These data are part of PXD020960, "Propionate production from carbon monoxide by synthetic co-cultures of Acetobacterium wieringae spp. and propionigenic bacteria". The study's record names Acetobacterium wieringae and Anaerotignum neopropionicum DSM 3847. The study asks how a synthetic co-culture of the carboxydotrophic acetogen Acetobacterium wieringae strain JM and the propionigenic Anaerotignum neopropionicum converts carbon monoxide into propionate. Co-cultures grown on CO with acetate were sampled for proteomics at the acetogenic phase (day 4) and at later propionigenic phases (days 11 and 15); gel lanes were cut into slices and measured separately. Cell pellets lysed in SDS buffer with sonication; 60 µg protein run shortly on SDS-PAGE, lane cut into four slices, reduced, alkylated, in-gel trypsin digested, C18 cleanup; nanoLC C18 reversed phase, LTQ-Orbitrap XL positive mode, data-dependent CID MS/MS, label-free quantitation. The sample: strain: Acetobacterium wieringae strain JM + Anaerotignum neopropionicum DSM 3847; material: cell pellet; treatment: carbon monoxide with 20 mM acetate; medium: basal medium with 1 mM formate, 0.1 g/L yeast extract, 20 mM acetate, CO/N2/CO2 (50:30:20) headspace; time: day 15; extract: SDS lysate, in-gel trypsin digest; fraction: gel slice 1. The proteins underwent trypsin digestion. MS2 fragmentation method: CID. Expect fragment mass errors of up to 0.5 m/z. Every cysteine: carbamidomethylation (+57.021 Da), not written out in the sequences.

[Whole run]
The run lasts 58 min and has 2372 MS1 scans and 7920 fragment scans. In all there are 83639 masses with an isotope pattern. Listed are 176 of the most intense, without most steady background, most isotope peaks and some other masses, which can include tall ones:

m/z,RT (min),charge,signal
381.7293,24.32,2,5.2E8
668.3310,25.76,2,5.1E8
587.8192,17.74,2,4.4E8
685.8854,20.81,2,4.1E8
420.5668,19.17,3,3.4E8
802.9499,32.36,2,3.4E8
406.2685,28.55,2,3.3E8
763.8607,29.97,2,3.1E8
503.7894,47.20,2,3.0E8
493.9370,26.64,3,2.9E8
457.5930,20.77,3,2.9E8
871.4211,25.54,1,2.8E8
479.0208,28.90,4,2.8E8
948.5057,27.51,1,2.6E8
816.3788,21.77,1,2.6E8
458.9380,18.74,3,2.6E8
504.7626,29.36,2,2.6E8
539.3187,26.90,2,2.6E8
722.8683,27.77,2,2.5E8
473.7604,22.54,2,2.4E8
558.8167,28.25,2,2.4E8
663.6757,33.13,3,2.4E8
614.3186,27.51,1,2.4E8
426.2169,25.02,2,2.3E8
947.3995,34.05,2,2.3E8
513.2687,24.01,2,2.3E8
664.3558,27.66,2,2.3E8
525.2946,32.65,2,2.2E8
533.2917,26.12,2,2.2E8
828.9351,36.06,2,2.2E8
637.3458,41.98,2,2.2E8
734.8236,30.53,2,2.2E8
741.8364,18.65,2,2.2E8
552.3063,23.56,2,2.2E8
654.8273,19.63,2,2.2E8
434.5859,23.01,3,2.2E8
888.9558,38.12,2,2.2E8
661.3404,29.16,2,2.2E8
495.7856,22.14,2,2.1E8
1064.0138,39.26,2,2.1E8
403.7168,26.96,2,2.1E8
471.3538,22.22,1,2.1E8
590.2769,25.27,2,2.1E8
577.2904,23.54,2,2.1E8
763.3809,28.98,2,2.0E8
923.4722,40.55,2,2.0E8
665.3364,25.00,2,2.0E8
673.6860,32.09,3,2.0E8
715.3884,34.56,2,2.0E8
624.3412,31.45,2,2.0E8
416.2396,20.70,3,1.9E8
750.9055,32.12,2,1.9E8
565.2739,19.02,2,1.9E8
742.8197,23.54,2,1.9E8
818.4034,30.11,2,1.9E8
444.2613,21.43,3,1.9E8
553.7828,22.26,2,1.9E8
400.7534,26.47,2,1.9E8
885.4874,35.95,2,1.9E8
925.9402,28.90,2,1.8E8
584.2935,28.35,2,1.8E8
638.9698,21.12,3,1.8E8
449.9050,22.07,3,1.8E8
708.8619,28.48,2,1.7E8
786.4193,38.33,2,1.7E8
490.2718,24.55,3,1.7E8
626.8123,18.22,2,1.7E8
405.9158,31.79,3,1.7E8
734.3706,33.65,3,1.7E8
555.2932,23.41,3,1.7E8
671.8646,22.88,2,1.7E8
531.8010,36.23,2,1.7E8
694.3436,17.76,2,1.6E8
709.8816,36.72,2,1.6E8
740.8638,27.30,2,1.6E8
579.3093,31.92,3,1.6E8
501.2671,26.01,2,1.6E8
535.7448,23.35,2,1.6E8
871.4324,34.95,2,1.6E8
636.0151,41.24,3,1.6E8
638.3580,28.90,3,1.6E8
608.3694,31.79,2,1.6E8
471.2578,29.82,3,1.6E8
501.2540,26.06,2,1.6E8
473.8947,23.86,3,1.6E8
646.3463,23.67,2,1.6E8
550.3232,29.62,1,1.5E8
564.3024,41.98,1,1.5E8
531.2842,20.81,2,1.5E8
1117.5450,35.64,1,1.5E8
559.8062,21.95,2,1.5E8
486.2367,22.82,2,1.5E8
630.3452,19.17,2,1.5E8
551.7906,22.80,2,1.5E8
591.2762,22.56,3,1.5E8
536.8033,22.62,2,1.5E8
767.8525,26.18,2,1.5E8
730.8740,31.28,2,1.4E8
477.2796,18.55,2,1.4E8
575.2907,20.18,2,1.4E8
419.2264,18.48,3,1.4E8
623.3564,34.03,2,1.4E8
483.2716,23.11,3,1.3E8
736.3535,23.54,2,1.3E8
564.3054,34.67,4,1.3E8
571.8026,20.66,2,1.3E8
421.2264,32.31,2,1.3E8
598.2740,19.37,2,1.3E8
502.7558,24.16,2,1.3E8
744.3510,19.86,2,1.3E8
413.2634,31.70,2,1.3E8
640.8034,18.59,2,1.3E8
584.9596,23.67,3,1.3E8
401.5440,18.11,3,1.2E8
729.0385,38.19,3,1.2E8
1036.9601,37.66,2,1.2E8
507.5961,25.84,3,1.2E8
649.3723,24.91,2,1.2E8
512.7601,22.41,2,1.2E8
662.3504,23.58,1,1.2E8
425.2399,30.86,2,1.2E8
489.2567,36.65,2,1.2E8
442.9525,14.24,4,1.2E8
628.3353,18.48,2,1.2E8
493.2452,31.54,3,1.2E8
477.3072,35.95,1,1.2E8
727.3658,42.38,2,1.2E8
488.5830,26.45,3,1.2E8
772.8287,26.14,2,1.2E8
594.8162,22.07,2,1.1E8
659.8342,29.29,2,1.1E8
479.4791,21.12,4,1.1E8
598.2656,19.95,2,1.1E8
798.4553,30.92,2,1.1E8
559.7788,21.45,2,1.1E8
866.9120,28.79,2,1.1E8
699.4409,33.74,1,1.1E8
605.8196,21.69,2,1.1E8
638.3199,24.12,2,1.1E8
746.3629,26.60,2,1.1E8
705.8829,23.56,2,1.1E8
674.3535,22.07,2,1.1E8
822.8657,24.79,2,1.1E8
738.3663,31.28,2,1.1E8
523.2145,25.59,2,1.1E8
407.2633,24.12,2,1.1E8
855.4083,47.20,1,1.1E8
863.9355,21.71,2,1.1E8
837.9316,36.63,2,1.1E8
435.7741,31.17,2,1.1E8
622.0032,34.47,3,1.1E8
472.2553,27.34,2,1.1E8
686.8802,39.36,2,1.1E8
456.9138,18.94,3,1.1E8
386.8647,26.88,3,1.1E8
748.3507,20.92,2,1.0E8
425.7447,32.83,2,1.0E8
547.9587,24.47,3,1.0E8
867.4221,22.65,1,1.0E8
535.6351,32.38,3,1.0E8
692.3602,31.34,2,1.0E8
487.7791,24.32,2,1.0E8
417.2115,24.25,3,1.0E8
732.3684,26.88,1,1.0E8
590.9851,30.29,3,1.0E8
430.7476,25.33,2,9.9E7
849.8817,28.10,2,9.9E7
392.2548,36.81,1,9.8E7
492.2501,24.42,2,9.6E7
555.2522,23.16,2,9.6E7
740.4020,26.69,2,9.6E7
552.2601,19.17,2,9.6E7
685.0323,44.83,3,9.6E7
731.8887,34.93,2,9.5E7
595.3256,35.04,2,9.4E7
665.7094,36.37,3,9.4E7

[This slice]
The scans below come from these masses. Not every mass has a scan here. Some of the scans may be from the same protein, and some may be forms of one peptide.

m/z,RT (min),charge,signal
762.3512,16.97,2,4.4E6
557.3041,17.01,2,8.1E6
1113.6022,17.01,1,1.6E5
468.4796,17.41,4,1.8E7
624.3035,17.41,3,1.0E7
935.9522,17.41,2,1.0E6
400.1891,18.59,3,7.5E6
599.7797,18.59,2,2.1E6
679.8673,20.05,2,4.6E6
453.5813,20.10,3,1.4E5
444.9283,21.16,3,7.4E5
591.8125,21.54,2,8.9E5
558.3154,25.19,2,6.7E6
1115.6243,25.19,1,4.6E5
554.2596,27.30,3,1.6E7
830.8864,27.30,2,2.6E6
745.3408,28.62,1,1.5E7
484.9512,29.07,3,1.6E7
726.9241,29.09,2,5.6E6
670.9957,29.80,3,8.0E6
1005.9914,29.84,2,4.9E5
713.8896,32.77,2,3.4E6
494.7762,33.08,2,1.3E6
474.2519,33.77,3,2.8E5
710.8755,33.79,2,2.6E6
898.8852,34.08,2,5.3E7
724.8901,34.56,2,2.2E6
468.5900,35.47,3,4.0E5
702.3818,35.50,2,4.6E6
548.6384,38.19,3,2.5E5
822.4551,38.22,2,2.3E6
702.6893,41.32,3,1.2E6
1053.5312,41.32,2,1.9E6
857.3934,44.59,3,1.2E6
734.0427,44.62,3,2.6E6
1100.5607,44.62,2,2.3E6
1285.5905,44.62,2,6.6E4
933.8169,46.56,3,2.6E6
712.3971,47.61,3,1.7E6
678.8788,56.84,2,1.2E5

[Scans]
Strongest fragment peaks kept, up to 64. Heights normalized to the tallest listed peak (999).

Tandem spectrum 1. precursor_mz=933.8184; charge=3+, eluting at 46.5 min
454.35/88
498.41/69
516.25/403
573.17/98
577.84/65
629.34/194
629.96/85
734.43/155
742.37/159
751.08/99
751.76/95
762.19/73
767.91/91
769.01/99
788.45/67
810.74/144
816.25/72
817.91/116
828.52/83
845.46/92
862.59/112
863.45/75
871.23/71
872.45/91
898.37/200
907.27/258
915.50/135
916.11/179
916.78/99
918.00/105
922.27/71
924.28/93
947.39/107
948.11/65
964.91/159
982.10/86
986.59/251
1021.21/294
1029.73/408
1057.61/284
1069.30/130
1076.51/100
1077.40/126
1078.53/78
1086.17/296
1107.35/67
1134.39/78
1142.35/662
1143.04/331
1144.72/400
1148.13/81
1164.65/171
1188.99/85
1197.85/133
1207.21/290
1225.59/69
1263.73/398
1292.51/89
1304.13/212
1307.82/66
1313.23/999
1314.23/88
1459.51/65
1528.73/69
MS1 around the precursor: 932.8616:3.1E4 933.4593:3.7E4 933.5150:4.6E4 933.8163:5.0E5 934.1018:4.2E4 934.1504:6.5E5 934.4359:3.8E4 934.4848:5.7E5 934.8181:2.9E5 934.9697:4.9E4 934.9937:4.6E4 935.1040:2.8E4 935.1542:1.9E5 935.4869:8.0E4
Putative peptide: NTLDESVKPAGDIDSLSADEIIEIVR
Confidence: confident
Source protein: Ion-translocating oxidoreductase complex subunit C (rnfC_3, A0A1F2PDH2, Acetobacterium wieringae)
Peak assignments: 516.25 = y4, 629.34 = y5, 742.37 = y6, 986.59 = y8, 1057.61 = y9, 1144.72 = y10, 1459.51 = y13, 1021.21 = y19(2+), 1292.51 = y24(2+), 573.17 = b5, 828.52 = b16(2+), 907.27 = b18(2+), 964.91 = b19(2+), 1029.73 = b20(2+), 1086.17 = b21(2+), 1142.35 = b22(2+), 1207.21 = b23(2+), 1263.73 = b24(2+), 1313.23 = b25(2+), 498.41 = y4-H2O, 948.11 = y18-H2O(2+), 1304.13 = b25-H2O(2+)

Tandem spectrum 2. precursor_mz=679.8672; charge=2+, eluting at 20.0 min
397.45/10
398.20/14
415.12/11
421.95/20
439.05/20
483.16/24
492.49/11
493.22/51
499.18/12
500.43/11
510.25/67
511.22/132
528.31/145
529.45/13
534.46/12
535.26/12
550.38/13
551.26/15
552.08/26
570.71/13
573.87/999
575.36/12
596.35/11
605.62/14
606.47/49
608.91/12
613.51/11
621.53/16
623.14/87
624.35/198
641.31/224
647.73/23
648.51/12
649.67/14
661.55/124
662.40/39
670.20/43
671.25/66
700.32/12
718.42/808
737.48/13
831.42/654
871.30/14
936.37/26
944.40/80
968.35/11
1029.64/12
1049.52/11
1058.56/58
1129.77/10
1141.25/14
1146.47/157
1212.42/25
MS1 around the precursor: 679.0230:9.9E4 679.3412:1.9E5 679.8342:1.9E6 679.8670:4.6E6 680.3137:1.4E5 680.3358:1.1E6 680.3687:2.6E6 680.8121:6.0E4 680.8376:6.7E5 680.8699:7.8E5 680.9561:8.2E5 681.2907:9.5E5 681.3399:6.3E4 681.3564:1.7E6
Putative peptide: AASANIIPSSTGAAK
Confidence: confident
Source protein: Glyceraldehyde-3-phosphate dehydrogenase (gapA_1, A0A136WDC9, Anaerotignum neopropionicum)
Peak assignments: 718.42 = y8, 831.42 = y9, 944.40 = y10, 1058.56 = y11, 528.31 = b6, 641.31 = b7, 1212.42 = b14, 510.25 = b6-H2O, 511.22 = b6-NH3, 623.14 = b7-H2O, 624.35 = b7-NH3, 529.45 = b6 isotope

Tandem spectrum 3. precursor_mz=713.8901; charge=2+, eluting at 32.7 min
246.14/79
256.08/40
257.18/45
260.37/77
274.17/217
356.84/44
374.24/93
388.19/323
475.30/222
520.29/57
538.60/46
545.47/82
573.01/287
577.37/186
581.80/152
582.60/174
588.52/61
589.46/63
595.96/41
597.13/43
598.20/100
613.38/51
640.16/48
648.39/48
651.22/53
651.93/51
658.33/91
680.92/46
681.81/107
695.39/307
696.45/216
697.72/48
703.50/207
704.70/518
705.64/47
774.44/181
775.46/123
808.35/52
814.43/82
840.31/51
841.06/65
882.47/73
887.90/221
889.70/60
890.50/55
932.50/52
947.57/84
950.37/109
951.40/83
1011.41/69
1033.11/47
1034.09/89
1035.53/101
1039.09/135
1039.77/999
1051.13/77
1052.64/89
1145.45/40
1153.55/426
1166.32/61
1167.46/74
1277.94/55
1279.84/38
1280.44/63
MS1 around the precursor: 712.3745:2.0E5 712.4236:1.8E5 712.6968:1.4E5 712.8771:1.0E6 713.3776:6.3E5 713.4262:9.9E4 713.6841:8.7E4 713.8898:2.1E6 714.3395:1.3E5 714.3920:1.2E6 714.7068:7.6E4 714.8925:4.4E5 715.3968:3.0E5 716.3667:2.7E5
Putative peptide: CLNPQVGIEGVIK
Confidence: confident
Source protein: AraC family transcriptional regulator (ACWI_06910, A0A1F2PMI0, Acetobacterium wieringae)
Peak assignments: 260.37 = y2, 545.47 = y5, 658.33 = y6, 814.43 = y8, 1039.77 = y10, 520.29 = y10(2+), 1153.55 = y11, 577.37 = y11(2+), 274.17 = b2, 388.19 = b3, 613.38 = b5, 882.47 = b8, 1011.41 = b9, 1167.46 = b11, 256.08 = b2-H2O, 695.39 = b6-NH3, 246.14 = a2, 704.70 = parent-H2O(2+)

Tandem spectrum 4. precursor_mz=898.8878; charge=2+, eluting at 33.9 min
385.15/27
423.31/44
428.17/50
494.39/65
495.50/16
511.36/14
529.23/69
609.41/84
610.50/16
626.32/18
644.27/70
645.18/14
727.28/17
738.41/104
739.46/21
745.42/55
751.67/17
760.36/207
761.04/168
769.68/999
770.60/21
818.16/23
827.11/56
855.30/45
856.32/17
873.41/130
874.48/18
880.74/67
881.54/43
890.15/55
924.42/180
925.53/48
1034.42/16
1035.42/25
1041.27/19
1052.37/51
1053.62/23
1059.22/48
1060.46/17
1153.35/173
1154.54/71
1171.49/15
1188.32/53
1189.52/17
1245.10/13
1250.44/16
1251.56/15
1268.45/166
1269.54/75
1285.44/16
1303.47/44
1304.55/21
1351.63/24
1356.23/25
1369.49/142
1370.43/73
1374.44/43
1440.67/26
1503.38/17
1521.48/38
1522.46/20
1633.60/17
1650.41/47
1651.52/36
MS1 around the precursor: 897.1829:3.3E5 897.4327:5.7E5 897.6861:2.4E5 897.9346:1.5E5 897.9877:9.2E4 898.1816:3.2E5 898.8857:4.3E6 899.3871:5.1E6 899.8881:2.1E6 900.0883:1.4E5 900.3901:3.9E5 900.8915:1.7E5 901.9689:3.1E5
Putative peptide: not identified

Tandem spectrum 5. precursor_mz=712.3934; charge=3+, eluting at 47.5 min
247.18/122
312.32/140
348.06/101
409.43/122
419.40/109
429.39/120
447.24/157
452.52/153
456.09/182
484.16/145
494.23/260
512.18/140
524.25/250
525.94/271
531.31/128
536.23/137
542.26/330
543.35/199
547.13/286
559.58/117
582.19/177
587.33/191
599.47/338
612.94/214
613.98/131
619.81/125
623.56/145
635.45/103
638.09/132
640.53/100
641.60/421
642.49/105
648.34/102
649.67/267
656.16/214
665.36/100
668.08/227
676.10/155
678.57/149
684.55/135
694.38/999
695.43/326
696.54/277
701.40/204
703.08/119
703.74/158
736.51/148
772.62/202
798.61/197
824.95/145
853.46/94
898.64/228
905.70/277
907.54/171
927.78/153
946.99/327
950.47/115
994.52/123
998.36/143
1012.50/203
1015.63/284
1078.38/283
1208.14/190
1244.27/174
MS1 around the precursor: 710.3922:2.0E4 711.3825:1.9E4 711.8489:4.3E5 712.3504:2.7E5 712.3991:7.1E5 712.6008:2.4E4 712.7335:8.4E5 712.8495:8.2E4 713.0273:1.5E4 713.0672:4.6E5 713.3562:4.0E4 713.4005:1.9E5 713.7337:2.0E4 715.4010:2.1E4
Putative peptide: no reliable match

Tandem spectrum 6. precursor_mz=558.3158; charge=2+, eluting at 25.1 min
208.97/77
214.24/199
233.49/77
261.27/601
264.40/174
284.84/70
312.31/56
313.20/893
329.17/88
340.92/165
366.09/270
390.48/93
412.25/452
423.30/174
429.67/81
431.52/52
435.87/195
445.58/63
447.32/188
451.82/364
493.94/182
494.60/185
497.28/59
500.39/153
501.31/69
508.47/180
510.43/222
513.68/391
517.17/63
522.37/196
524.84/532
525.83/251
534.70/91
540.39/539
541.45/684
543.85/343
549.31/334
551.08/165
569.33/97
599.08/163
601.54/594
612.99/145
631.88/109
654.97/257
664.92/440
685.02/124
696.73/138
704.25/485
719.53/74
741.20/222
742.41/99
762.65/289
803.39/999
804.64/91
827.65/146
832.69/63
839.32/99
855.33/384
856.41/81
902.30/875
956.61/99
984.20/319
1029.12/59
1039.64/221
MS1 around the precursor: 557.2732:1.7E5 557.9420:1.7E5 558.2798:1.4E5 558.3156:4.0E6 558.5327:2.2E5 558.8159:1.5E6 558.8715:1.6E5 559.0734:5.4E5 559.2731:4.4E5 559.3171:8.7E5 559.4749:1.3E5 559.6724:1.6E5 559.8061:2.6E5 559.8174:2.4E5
Putative peptide: NVVVICGINK
Confidence: confident
Source protein: LUD domain-containing protein (CLNEO_13310, A0A136WFY4, Anaerotignum neopropionicum)
Peak assignments: 261.27 = y2, 704.25 = y6, 803.39 = y7, 902.30 = y8, 451.82 = y8(2+), 214.24 = b2, 313.20 = b3, 412.25 = b4, 855.33 = b8, 497.28 = a5, 549.31 = parent-H2O(2+), 856.41 = b8 isotope

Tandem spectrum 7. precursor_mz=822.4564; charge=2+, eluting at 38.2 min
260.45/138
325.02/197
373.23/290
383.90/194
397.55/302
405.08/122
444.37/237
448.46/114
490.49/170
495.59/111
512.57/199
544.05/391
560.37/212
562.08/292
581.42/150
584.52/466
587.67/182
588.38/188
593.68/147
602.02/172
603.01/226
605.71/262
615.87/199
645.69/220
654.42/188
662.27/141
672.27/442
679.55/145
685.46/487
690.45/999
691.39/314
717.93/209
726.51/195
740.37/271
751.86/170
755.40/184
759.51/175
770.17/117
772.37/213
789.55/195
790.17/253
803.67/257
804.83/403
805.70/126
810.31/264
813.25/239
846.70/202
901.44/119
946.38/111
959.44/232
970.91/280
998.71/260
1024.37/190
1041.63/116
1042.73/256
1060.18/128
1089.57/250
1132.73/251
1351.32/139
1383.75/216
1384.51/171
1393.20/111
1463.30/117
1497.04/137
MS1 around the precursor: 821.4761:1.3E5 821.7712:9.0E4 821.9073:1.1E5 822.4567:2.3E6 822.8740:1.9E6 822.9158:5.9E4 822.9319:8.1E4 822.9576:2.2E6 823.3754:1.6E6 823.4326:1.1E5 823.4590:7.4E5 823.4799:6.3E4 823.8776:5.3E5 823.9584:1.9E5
Putative peptide: FIDVQADGLTPNIIK
Confidence: confident
Source protein: Uncharacterized protein (CLNEO_28150, A0A136WBF0, Anaerotignum neopropionicum)
Peak assignments: 373.23 = y3, 584.52 = y5, 685.46 = y6, 1041.63 = y10, 1383.75 = y13, 1497.04 = y14, 789.55 = b7, 959.44 = b9, 772.37 = b7-NH3

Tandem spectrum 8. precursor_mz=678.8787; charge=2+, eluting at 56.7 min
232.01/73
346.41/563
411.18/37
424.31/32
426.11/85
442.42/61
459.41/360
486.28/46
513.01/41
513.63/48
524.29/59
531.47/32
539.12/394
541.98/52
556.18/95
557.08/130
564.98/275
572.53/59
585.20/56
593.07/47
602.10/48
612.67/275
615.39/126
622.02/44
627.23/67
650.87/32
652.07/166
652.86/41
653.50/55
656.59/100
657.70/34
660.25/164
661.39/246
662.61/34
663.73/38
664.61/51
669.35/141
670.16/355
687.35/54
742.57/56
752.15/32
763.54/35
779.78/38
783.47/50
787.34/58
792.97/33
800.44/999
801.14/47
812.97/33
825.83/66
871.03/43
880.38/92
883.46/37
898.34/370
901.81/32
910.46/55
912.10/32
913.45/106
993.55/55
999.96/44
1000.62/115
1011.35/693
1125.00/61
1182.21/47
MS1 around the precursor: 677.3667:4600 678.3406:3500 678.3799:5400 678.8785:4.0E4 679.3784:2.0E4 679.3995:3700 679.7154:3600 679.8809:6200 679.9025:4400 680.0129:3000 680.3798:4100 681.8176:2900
Putative peptide: DIQSILDILNGR
Confidence: confident
Source protein: UvrABC system protein C (uvrC, A0ABY6HJX8, Acetobacterium wieringae)
Peak assignments: 232.01 = y2, 346.41 = y3, 459.41 = y4, 687.35 = y6, 800.44 = y7, 913.45 = y8, 1000.62 = y9, 564.98 = y10(2+), 557.08 = b5, 898.34 = b8, 1011.35 = b9, 669.35 = y6-H2O, 426.11 = b4-H2O, 539.12 = b5-H2O, 652.07 = b6-H2O, 880.38 = b8-H2O, 993.55 = b9-H2O

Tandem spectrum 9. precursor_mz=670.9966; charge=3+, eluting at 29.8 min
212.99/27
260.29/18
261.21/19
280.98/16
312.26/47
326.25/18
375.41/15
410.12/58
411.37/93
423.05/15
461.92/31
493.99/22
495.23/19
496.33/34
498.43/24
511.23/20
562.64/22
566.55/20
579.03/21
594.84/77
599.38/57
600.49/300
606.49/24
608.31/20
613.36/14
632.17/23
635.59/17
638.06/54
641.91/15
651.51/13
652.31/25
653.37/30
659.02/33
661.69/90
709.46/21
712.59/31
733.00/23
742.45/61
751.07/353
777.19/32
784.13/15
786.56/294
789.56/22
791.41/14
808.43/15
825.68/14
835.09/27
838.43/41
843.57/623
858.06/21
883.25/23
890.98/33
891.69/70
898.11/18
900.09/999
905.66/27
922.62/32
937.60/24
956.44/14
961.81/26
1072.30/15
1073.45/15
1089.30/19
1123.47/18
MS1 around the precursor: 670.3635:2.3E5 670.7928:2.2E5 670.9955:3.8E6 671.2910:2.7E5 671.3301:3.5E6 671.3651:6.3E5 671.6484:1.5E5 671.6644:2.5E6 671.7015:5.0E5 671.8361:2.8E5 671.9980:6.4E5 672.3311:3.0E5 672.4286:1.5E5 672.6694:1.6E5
Putative peptide: VLLNACECEPILTADHR
Confidence: confident
Source protein: Ion-translocating oxidoreductase complex subunit C (rnfC_3, A0A1F2PDH2, Acetobacterium wieringae)
Peak assignments: 312.26 = y2, 498.43 = y4, 599.38 = y5, 712.59 = y6, 922.62 = y8, 461.92 = y8(2+), 606.49 = y10(2+), 751.07 = y12(2+), 786.56 = y13(2+), 843.57 = y14(2+), 900.09 = y15(2+), 600.49 = y15(3+), 661.69 = y11-H2O(2+), 653.37 = b6-H2O

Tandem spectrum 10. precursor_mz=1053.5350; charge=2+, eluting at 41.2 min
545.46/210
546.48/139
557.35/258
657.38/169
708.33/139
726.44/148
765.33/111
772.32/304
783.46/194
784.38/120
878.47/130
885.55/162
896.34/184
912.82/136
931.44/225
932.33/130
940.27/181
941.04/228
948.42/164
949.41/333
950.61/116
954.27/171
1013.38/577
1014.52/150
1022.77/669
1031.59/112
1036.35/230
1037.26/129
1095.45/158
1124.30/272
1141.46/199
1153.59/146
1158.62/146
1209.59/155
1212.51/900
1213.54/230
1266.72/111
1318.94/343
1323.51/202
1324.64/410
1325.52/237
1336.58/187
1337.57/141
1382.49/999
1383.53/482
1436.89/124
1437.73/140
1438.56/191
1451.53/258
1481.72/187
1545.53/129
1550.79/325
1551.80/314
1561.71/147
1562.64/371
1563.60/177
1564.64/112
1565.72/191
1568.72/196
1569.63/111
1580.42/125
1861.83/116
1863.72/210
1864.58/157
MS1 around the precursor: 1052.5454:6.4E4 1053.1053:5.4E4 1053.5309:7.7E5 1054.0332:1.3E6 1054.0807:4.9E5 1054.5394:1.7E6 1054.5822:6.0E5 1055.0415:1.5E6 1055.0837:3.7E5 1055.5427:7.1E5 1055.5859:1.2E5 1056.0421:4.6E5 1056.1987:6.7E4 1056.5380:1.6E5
Putative peptide: NIVGSAQIDFLCNEPLTSK
Confidence: fairly confident
Source protein: Ion-translocating oxidoreductase complex subunit C (rnfC_3, A0A1F2PDH2, Acetobacterium wieringae)
Peak assignments: 545.46 = y5, 948.42 = y8, 1323.51 = y11, 1436.89 = y12, 940.27 = y17(2+), 783.46 = b8, 1158.62 = b11, 1318.94 = b12, 1561.71 = b14, 657.38 = y6-NH3, 765.33 = b8-H2O, 784.38 = b8 isotope

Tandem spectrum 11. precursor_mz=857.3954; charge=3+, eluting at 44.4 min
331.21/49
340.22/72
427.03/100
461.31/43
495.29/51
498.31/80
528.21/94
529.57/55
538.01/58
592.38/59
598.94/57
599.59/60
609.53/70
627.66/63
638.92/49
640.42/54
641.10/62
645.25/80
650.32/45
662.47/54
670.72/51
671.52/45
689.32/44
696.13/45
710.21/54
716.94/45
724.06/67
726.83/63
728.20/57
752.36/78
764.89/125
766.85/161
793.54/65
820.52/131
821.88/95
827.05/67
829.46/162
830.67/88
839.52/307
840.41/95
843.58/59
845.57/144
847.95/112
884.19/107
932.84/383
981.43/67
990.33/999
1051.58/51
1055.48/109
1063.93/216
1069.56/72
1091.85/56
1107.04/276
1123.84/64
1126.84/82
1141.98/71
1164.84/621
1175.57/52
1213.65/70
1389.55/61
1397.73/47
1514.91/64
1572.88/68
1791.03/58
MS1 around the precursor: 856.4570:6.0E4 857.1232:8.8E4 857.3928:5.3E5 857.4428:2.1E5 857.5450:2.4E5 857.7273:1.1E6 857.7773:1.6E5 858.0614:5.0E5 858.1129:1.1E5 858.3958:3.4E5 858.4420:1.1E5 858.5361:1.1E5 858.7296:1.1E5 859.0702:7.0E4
Putative peptide: ELDSFDEPECGLFEEIAKEQGK
Confidence: fairly confident
Source protein: Ion-translocating oxidoreductase complex subunit C (rnfC_3, A0A1F2PDH2, Acetobacterium wieringae)
Peak assignments: 461.31 = y4, 932.84 = y16(2+), 990.33 = y17(2+), 1063.93 = y18(2+), 1107.04 = y19(2+), 1164.84 = y20(2+), 592.38 = b5, 640.42 = b11(2+), 1055.48 = b18(2+), 340.22 = b3-H2O, 427.03 = b4-H2O, 689.32 = b6-H2O

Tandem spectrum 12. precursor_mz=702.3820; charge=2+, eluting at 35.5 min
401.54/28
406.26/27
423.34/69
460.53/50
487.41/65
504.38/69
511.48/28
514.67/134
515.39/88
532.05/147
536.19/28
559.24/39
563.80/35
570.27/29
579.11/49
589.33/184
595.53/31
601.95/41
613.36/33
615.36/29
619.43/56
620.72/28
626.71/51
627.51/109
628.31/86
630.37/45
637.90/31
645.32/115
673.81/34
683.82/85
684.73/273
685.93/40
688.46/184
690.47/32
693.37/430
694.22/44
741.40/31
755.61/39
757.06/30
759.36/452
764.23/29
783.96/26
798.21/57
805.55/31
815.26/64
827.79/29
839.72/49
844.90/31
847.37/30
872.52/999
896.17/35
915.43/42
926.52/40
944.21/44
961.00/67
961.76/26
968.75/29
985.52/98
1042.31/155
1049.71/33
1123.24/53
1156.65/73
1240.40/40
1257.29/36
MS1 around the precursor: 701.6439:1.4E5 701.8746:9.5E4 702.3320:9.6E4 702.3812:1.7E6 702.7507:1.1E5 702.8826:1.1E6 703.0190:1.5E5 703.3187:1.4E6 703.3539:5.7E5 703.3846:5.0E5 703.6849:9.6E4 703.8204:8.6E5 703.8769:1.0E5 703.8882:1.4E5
Putative peptide: CSNGIIAVETIVK
Confidence: confident
Source protein: Ion-translocating oxidoreductase complex subunit C (rnfC_3, A0A1F2PDH2, Acetobacterium wieringae)
Peak assignments: 589.33 = y5, 688.46 = y6, 759.36 = y7, 872.52 = y8, 985.52 = y9, 1042.31 = y10, 1156.65 = y11, 532.05 = b5, 645.32 = b6, 815.26 = b8, 741.40 = y7-H2O, 693.37 = parent-H2O(2+)

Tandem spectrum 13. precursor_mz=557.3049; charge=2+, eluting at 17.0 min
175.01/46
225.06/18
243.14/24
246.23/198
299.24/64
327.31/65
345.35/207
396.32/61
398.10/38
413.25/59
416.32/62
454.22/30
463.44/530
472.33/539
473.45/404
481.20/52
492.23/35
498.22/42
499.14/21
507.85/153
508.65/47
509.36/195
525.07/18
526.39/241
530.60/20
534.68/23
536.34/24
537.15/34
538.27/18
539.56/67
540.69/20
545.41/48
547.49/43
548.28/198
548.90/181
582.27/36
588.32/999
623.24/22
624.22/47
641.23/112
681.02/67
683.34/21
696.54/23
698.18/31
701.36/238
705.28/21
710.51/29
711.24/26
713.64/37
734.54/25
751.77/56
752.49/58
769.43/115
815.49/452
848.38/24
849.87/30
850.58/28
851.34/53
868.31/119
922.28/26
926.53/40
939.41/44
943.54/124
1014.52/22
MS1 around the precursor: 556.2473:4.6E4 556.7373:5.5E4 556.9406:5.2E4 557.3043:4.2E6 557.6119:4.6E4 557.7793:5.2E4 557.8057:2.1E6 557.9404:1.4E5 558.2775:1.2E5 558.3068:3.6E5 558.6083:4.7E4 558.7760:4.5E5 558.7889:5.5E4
Putative peptide: VAQNLDGAVAR
Confidence: confident
Source protein: LUD domain-containing protein (CLNEO_13310, A0A136WFY4, Anaerotignum neopropionicum)
Peak assignments: 246.23 = y2, 345.35 = y3, 416.32 = y4, 588.32 = y6, 701.36 = y7, 815.49 = y8, 943.54 = y9, 472.33 = y9(2+), 1014.52 = y10, 507.85 = y10(2+), 299.24 = b3, 413.25 = b4, 526.39 = b5, 641.23 = b6, 769.43 = b8, 327.31 = y3-H2O, 683.34 = y7-H2O, 926.53 = y9-NH3, 463.44 = y9-H2O(2+), 396.32 = b4-NH3, 509.36 = b5-NH3, 752.49 = b8-NH3, 850.58 = b9-H2O, 548.28 = parent-H2O(2+)

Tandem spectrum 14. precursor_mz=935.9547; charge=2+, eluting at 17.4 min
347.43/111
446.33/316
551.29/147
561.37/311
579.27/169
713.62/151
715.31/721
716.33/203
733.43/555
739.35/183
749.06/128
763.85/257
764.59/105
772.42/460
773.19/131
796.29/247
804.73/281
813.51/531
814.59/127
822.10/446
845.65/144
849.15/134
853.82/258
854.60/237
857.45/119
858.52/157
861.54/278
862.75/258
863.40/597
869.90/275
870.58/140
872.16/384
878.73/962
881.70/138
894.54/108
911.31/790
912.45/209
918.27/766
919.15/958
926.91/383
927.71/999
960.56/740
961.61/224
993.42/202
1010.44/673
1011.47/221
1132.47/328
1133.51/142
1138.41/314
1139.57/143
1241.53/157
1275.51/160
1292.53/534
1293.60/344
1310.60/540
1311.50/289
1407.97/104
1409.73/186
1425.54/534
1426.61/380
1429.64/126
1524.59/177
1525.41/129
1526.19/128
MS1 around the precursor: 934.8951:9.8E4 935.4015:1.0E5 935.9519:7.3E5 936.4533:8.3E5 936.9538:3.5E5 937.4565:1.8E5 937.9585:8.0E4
Putative peptide: DIVNHCGDVKGDDVTVK
Confidence: confident
Source protein: Ion-translocating oxidoreductase complex subunit C (rnfC_3, A0A1F2PDH2, Acetobacterium wieringae)
Peak assignments: 347.43 = y3, 446.33 = y4, 561.37 = y5, 733.43 = y7, 861.54 = y8, 960.56 = y9, 1132.47 = y11, 1292.53 = y12, 1429.64 = y13, 772.42 = y14(2+), 822.10 = y15(2+), 878.73 = y16(2+), 579.27 = b5, 739.35 = b6, 796.29 = b7, 911.31 = b8, 1010.44 = b9, 1138.41 = b10, 1310.60 = b12, 1425.54 = b13, 1524.59 = b14, 813.51 = b15(2+), 1275.51 = y12-NH3, 993.42 = b9-NH3, 551.29 = a5, 926.91 = parent-H2O(2+), 912.45 = b8 isotope, 961.61 = y9 isotope, 1011.47 = b9 isotope, 1133.51 = y11 isotope, 1139.57 = b10 isotope, 1293.60 = y12 isotope, 1311.50 = b12 isotope, 1426.61 = b13 isotope, 1525.41 = b14 isotope

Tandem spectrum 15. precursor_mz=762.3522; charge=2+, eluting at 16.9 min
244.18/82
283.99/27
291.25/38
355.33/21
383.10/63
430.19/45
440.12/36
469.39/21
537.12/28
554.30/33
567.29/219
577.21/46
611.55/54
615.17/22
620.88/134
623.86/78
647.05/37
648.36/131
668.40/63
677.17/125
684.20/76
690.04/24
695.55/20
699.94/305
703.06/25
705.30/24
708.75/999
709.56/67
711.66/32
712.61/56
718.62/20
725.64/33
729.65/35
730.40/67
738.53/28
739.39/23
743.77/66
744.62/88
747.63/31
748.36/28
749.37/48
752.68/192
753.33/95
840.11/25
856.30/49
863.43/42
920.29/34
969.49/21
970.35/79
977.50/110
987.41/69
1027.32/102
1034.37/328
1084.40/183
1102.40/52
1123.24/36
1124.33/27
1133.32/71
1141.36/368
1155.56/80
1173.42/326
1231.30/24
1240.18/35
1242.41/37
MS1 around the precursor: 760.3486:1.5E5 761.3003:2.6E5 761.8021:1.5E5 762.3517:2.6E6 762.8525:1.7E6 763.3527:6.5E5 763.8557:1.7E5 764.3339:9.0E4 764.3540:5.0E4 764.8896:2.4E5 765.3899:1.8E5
Putative peptide: unassigned

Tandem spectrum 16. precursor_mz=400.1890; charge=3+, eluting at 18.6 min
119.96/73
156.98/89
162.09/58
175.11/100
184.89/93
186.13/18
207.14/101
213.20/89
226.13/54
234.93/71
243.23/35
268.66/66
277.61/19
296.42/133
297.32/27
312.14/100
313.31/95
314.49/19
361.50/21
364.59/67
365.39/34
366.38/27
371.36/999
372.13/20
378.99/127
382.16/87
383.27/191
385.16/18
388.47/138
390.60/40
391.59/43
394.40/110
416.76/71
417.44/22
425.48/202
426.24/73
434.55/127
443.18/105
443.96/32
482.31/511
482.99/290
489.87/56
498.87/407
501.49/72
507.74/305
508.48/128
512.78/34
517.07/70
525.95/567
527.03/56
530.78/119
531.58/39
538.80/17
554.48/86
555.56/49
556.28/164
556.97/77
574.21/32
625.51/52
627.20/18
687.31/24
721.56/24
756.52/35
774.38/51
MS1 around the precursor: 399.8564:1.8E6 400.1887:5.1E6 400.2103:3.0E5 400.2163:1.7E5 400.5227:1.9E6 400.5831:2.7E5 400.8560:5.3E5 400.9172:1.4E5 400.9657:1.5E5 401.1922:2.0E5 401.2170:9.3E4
Putative peptide: SPEEMAELHR
Confidence: confident
Source protein: LUD domain-containing protein (CLNEO_13310, A0A136WFY4, Anaerotignum neopropionicum)
Peak assignments: 175.11 = y1, 312.14 = y2, 756.52 = y6, 507.74 = y8(2+), 556.28 = y9(2+), 371.36 = y9(3+), 574.21 = b5, 774.38 = b7, 512.78 = b9(2+), 498.87 = y8-H2O(2+), 378.99 = y6(2+) or b7-H2O(2+), 443.18 = b4 or y7(2+), 394.40 = parent-H2O(3+)

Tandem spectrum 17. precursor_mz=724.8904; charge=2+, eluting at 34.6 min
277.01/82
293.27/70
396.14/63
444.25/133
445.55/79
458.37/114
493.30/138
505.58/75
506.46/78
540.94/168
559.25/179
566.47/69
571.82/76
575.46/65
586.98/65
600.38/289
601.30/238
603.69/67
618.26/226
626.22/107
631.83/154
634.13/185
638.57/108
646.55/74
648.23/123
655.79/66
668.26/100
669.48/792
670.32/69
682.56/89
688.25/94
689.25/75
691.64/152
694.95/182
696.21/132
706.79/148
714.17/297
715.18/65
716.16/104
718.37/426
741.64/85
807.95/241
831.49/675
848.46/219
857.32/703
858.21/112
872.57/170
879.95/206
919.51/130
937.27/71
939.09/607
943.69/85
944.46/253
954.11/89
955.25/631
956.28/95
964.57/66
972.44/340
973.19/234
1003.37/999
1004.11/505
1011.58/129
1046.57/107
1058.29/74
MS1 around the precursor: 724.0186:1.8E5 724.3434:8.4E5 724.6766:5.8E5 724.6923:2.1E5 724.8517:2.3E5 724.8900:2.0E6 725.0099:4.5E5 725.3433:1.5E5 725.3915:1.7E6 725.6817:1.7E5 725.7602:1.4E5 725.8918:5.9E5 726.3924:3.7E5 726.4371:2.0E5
Putative peptide: SVFGNIIPSSTGAAK
Confidence: fairly confident
Source protein: a variant or close relative of Glyceraldehyde-3-phosphate dehydrogenase (gapA_1, A0A136WDC9, Anaerotignum neopropionicum)
Peak assignments: 718.37 = y8, 831.49 = y9, 944.46 = y10, 631.83 = y13(2+), 618.26 = b6, 600.38 = b6-H2O, 716.16 = parent-H2O(2+)

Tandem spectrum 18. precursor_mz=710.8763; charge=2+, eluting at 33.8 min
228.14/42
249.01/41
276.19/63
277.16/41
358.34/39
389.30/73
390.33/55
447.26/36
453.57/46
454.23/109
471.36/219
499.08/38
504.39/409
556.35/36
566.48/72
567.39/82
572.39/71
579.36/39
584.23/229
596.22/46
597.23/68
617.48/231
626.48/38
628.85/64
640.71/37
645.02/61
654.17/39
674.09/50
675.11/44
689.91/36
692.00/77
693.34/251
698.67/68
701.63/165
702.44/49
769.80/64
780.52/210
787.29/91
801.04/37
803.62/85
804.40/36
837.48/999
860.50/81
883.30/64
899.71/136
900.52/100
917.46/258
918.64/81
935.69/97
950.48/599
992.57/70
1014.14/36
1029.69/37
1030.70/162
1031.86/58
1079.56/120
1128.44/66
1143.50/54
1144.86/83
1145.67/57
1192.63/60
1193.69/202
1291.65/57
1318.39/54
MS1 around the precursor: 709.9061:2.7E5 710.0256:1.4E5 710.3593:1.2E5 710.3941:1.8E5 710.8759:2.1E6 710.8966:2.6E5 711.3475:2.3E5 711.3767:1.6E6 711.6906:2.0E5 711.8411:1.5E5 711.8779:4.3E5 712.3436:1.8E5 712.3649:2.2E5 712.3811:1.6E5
Putative peptide: INNELGYIDITR
Confidence: confident
Source protein: Asp23/Gls24 family envelope stress response protein (ACWI_19200, A0A1F2PHB5, Acetobacterium wieringae)
Peak assignments: 276.19 = y2, 389.30 = y3, 504.39 = y4, 617.48 = y5, 780.52 = y6, 837.48 = y7, 950.48 = y8, 1079.56 = y9, 1193.69 = y10, 228.14 = b2, 471.36 = b4, 584.23 = b5, 917.46 = b8, 454.23 = b4-NH3, 566.48 = b5-H2O, 567.39 = b5-NH3, 787.29 = b7-NH3, 556.35 = a5, 918.64 = b8 isotope

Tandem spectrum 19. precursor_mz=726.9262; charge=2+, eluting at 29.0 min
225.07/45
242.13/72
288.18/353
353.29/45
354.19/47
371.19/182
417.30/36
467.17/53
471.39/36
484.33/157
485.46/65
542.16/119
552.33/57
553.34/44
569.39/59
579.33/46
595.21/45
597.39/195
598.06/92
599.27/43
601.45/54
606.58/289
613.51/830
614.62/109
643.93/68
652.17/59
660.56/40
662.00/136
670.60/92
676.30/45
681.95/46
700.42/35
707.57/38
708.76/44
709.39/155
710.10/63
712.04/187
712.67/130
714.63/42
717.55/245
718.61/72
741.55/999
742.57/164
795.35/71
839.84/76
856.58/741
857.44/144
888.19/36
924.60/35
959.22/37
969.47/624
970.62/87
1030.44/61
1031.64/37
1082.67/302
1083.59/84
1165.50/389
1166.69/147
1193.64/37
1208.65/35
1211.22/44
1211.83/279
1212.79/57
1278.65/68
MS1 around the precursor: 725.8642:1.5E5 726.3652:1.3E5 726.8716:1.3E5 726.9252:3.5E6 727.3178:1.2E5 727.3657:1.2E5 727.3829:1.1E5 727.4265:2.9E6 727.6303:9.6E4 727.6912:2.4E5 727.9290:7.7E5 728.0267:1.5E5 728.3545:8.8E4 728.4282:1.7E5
Putative peptide: LQELLDKPVELR
Confidence: confident
Source protein: Ion-translocating oxidoreductase complex subunit C (rnfC_3, A0A1F2PDH2, Acetobacterium wieringae)
Peak assignments: 288.18 = y2, 417.30 = y3, 613.51 = y5, 741.55 = y6, 856.58 = y7, 969.47 = y8, 1082.67 = y9, 542.16 = y9(2+), 1211.83 = y10, 606.58 = y10(2+), 670.60 = y11(2+), 242.13 = b2, 371.19 = b3, 484.33 = b4, 597.39 = b5, 1165.50 = b10, 1278.65 = b11, 1193.64 = y10-H2O, 225.07 = b2-NH3, 353.29 = b3-H2O, 354.19 = b3-NH3, 467.17 = b4-NH3, 579.33 = b5-H2O, 569.39 = a5, 614.62 = y5 isotope, 742.57 = y6 isotope, 857.44 = y7 isotope, 970.62 = y8 isotope, 1083.59 = y9 isotope, 1166.69 = b10 isotope, 1212.79 = y10 isotope

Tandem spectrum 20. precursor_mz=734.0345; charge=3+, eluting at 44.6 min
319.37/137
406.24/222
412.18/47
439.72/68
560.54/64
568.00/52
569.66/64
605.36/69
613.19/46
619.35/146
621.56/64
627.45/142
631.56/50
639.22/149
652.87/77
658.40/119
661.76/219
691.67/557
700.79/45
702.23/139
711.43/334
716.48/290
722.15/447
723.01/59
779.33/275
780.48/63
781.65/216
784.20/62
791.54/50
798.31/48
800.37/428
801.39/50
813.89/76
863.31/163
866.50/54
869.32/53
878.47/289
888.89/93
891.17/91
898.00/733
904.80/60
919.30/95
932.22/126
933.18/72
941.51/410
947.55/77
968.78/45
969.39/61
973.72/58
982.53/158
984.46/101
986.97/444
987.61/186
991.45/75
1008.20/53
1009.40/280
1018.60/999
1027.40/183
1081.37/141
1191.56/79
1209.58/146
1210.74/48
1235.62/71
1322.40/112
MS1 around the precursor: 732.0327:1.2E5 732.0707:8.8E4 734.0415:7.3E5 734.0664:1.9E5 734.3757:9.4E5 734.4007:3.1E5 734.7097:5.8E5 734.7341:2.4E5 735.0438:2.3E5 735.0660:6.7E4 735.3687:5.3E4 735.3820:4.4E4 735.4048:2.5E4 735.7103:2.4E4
Putative peptide: QVPSGGLPMDVGAIVCNVSTAK
Confidence: fairly confident
Source protein: Ion-translocating oxidoreductase complex subunit C (rnfC_3, A0A1F2PDH2, Acetobacterium wieringae)
Peak assignments: 406.24 = y4, 619.35 = y6, 779.33 = y7, 878.47 = y8, 439.72 = y8(2+), 991.45 = y9, 781.65 = y15(2+), 866.50 = y17(2+), 986.97 = y20(2+), 412.18 = b4, 639.22 = b7, 982.53 = b10, 1209.58 = b13, 605.36 = b13(2+), 661.76 = b14(2+), 711.43 = b15(2+), 791.54 = b16(2+), 898.00 = b18(2+), 941.51 = b19(2+), 658.40 = y13-H2O(2+), 1191.56 = b13-H2O, 652.87 = b14-H2O(2+), 888.89 = b18-H2O(2+), 1018.60 = b21-H2O(2+), 1027.40 = b21(2+) or y21-H2O(2+), 780.48 = y7 isotope, 1210.74 = b13 isotope

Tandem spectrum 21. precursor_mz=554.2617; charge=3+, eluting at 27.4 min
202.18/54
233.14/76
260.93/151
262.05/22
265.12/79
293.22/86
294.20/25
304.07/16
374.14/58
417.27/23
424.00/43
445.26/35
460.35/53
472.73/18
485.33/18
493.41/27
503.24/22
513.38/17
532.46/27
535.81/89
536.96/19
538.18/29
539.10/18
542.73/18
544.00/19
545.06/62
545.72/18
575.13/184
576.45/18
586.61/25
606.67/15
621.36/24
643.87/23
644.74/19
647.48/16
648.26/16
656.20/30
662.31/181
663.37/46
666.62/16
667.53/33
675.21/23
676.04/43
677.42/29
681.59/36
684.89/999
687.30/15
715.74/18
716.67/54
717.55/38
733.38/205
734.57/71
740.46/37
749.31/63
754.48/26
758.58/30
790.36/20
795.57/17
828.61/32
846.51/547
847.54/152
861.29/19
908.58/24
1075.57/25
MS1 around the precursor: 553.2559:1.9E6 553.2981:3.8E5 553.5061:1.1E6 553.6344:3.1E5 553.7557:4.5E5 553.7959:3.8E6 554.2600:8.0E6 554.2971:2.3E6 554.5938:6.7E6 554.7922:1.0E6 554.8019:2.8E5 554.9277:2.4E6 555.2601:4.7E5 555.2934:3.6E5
Putative peptide: YEGYYGGIHPTEFK
Confidence: confident
Source protein: Ion-translocating oxidoreductase complex subunit C (rnfC_3, A0A1F2PDH2, Acetobacterium wieringae)
Peak assignments: 621.36 = y5, 758.58 = y6, 493.41 = y9(2+), 575.13 = y10(2+), 293.22 = b2, 733.38 = b6, 790.36 = b7, 265.12 = a2, 734.57 = b6 isotope

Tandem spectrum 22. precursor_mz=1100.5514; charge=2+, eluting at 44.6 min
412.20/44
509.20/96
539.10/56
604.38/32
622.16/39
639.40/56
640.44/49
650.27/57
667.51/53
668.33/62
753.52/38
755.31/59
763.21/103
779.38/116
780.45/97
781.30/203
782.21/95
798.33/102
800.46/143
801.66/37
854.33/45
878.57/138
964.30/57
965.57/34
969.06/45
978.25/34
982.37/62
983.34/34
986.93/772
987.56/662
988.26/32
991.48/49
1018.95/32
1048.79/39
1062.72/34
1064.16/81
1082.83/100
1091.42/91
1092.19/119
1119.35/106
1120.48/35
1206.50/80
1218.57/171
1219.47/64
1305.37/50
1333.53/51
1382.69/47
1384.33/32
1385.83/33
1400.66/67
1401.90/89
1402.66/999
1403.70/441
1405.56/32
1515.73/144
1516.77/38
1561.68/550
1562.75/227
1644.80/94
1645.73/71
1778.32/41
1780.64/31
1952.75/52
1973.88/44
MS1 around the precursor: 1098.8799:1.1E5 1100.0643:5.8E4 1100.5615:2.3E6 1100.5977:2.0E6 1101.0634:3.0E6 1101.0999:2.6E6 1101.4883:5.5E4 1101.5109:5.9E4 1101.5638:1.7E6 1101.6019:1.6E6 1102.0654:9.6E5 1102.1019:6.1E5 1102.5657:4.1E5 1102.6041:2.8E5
Same neutral mass as scan 20, at another charge and at about the same time. Shared peaks include that scan's b4, b7, b10, y7, y8, y9, y15(2+) and y20(2+).
Putative peptide: QVPSGGLPMDVGAIVCNVSTAK
Confidence: fairly confident
Source protein: Ion-translocating oxidoreductase complex subunit C (rnfC_3, A0A1F2PDH2, Acetobacterium wieringae)
Peak assignments: 779.38 = y7, 878.57 = y8, 991.48 = y9, 1062.72 = y10, 1119.35 = y11, 1218.57 = y12, 1333.53 = y13, 667.51 = y13(2+), 1561.68 = y15, 781.30 = y15(2+), 986.93 = y20(2+), 412.20 = b4, 639.40 = b7, 982.37 = b10, 509.20 = b6-NH3, 622.16 = b7-NH3, 964.30 = b10-H2O, 965.57 = b10-NH3, 1091.42 = parent-H2O(2+), 983.34 = b10 isotope, 1219.47 = y12 isotope, 1562.75 = y15 isotope

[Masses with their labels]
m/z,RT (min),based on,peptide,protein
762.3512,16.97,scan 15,unassigned,-
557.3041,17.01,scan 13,VAQNLDGAVAR,LUD domain-containing protein (A0A136WFY4)
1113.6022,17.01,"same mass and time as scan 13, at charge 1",VAQNLDGAVAR,LUD domain-containing protein (A0A136WFY4)
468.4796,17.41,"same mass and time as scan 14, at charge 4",DIVNHCGDVKGDDVTVK,Ion-translocating oxidoreductase complex subunit C (A0A1F2PDH2)
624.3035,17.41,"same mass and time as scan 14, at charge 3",DIVNHCGDVKGDDVTVK,Ion-translocating oxidoreductase complex subunit C (A0A1F2PDH2)
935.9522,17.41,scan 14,DIVNHCGDVKGDDVTVK,Ion-translocating oxidoreductase complex subunit C (A0A1F2PDH2)
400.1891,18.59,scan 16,SPEEMAELHR,LUD domain-containing protein (A0A136WFY4)
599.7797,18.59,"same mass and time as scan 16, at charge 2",SPEEMAELHR,LUD domain-containing protein (A0A136WFY4)
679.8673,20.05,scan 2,AASANIIPSSTGAAK,Glyceraldehyde-3-phosphate dehydrogenase (A0A136WDC9)
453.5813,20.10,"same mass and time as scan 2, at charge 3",AASANIIPSSTGAAK,Glyceraldehyde-3-phosphate dehydrogenase (A0A136WDC9)
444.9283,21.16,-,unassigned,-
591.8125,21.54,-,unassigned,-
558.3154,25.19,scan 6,NVVVICGINK,LUD domain-containing protein (A0A136WFY4)
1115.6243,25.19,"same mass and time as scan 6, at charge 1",NVVVICGINK,LUD domain-containing protein (A0A136WFY4)
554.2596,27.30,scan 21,YEGYYGGIHPTEFK,Ion-translocating oxidoreductase complex subunit C (A0A1F2PDH2)
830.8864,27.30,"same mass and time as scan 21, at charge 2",YEGYYGGIHPTEFK,Ion-translocating oxidoreductase complex subunit C (A0A1F2PDH2)
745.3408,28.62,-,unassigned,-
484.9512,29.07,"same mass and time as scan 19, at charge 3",LQELLDKPVELR,Ion-translocating oxidoreductase complex subunit C (A0A1F2PDH2)
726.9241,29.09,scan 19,LQELLDKPVELR,Ion-translocating oxidoreductase complex subunit C (A0A1F2PDH2)
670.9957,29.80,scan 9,VLLNACECEPILTADHR,Ion-translocating oxidoreductase complex subunit C (A0A1F2PDH2)
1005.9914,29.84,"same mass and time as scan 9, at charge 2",VLLNACECEPILTADHR,Ion-translocating oxidoreductase complex subunit C (A0A1F2PDH2)
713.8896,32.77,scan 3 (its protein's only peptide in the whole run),CLNPQVGIEGVIK,AraC family transcriptional regulator (A0A1F2PMI0) (rests on one peptide)
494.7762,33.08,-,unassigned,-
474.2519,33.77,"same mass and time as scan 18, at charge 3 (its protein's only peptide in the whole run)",INNELGYIDITR,Asp23/Gls24 family envelope stress response protein (A0A1F2PHB5) (rests on one peptide)
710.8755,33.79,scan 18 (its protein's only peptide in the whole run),INNELGYIDITR,Asp23/Gls24 family envelope stress response protein (A0A1F2PHB5) (rests on one peptide)
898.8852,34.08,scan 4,unassigned,-
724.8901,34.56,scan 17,SVFGNIIPSSTGAAK,a variant or close relative of Glyceraldehyde-3-phosphate dehydrogenase (A0A136WDC9)
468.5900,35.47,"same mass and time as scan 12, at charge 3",CSNGIIAVETIVK,Ion-translocating oxidoreductase complex subunit C (A0A1F2PDH2)
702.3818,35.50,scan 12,CSNGIIAVETIVK,Ion-translocating oxidoreductase complex subunit C (A0A1F2PDH2)
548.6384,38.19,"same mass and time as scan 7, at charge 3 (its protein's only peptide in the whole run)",FIDVQADGLTPNIIK,Uncharacterized protein (A0A136WBF0) (rests on one peptide)
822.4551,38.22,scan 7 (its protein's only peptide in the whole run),FIDVQADGLTPNIIK,Uncharacterized protein (A0A136WBF0) (rests on one peptide)
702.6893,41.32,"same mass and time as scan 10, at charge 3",NIVGSAQIDFLCNEPLTSK,Ion-translocating oxidoreductase complex subunit C (A0A1F2PDH2)
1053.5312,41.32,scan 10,NIVGSAQIDFLCNEPLTSK,Ion-translocating oxidoreductase complex subunit C (A0A1F2PDH2)
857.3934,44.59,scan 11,ELDSFDEPECGLFEEIAKEQGK,Ion-translocating oxidoreductase complex subunit C (A0A1F2PDH2)
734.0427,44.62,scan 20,QVPSGGLPMDVGAIVCNVSTAK,Ion-translocating oxidoreductase complex subunit C (A0A1F2PDH2)
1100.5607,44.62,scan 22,QVPSGGLPMDVGAIVCNVSTAK,Ion-translocating oxidoreductase complex subunit C (A0A1F2PDH2)
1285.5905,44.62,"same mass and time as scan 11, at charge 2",ELDSFDEPECGLFEEIAKEQGK,Ion-translocating oxidoreductase complex subunit C (A0A1F2PDH2)
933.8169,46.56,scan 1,NTLDESVKPAGDIDSLSADEIIEIVR,Ion-translocating oxidoreductase complex subunit C (A0A1F2PDH2)
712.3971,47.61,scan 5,unassigned,-
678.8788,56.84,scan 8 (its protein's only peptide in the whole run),DIQSILDILNGR,uvrC (rests on one peptide)

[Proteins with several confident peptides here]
- Scans 1, 9, 10, 11, 12, 14, 19, 20, 21 and 22: 9 peptides of Ion-translocating oxidoreductase complex subunit C (rnfC_3, A0A1F2PDH2, Acetobacterium wieringae). These scans cover residues 36-76, 191-202, 224-237, 327-352, 379-395, 470-491, 531-547 and 567-579 of its 654 residues.
- Scans 2 and 17: 2 peptides of Glyceraldehyde-3-phosphate dehydrogenase (gapA_1, A0A136WDC9, Anaerotignum neopropionicum) or of its close relatives.
- Scans 6, 13 and 16: 3 peptides of LUD domain-containing protein (CLNEO_13310, A0A136WFY4, Anaerotignum neopropionicum). These scans cover residues 82-91 and 131-151 of its 212 residues.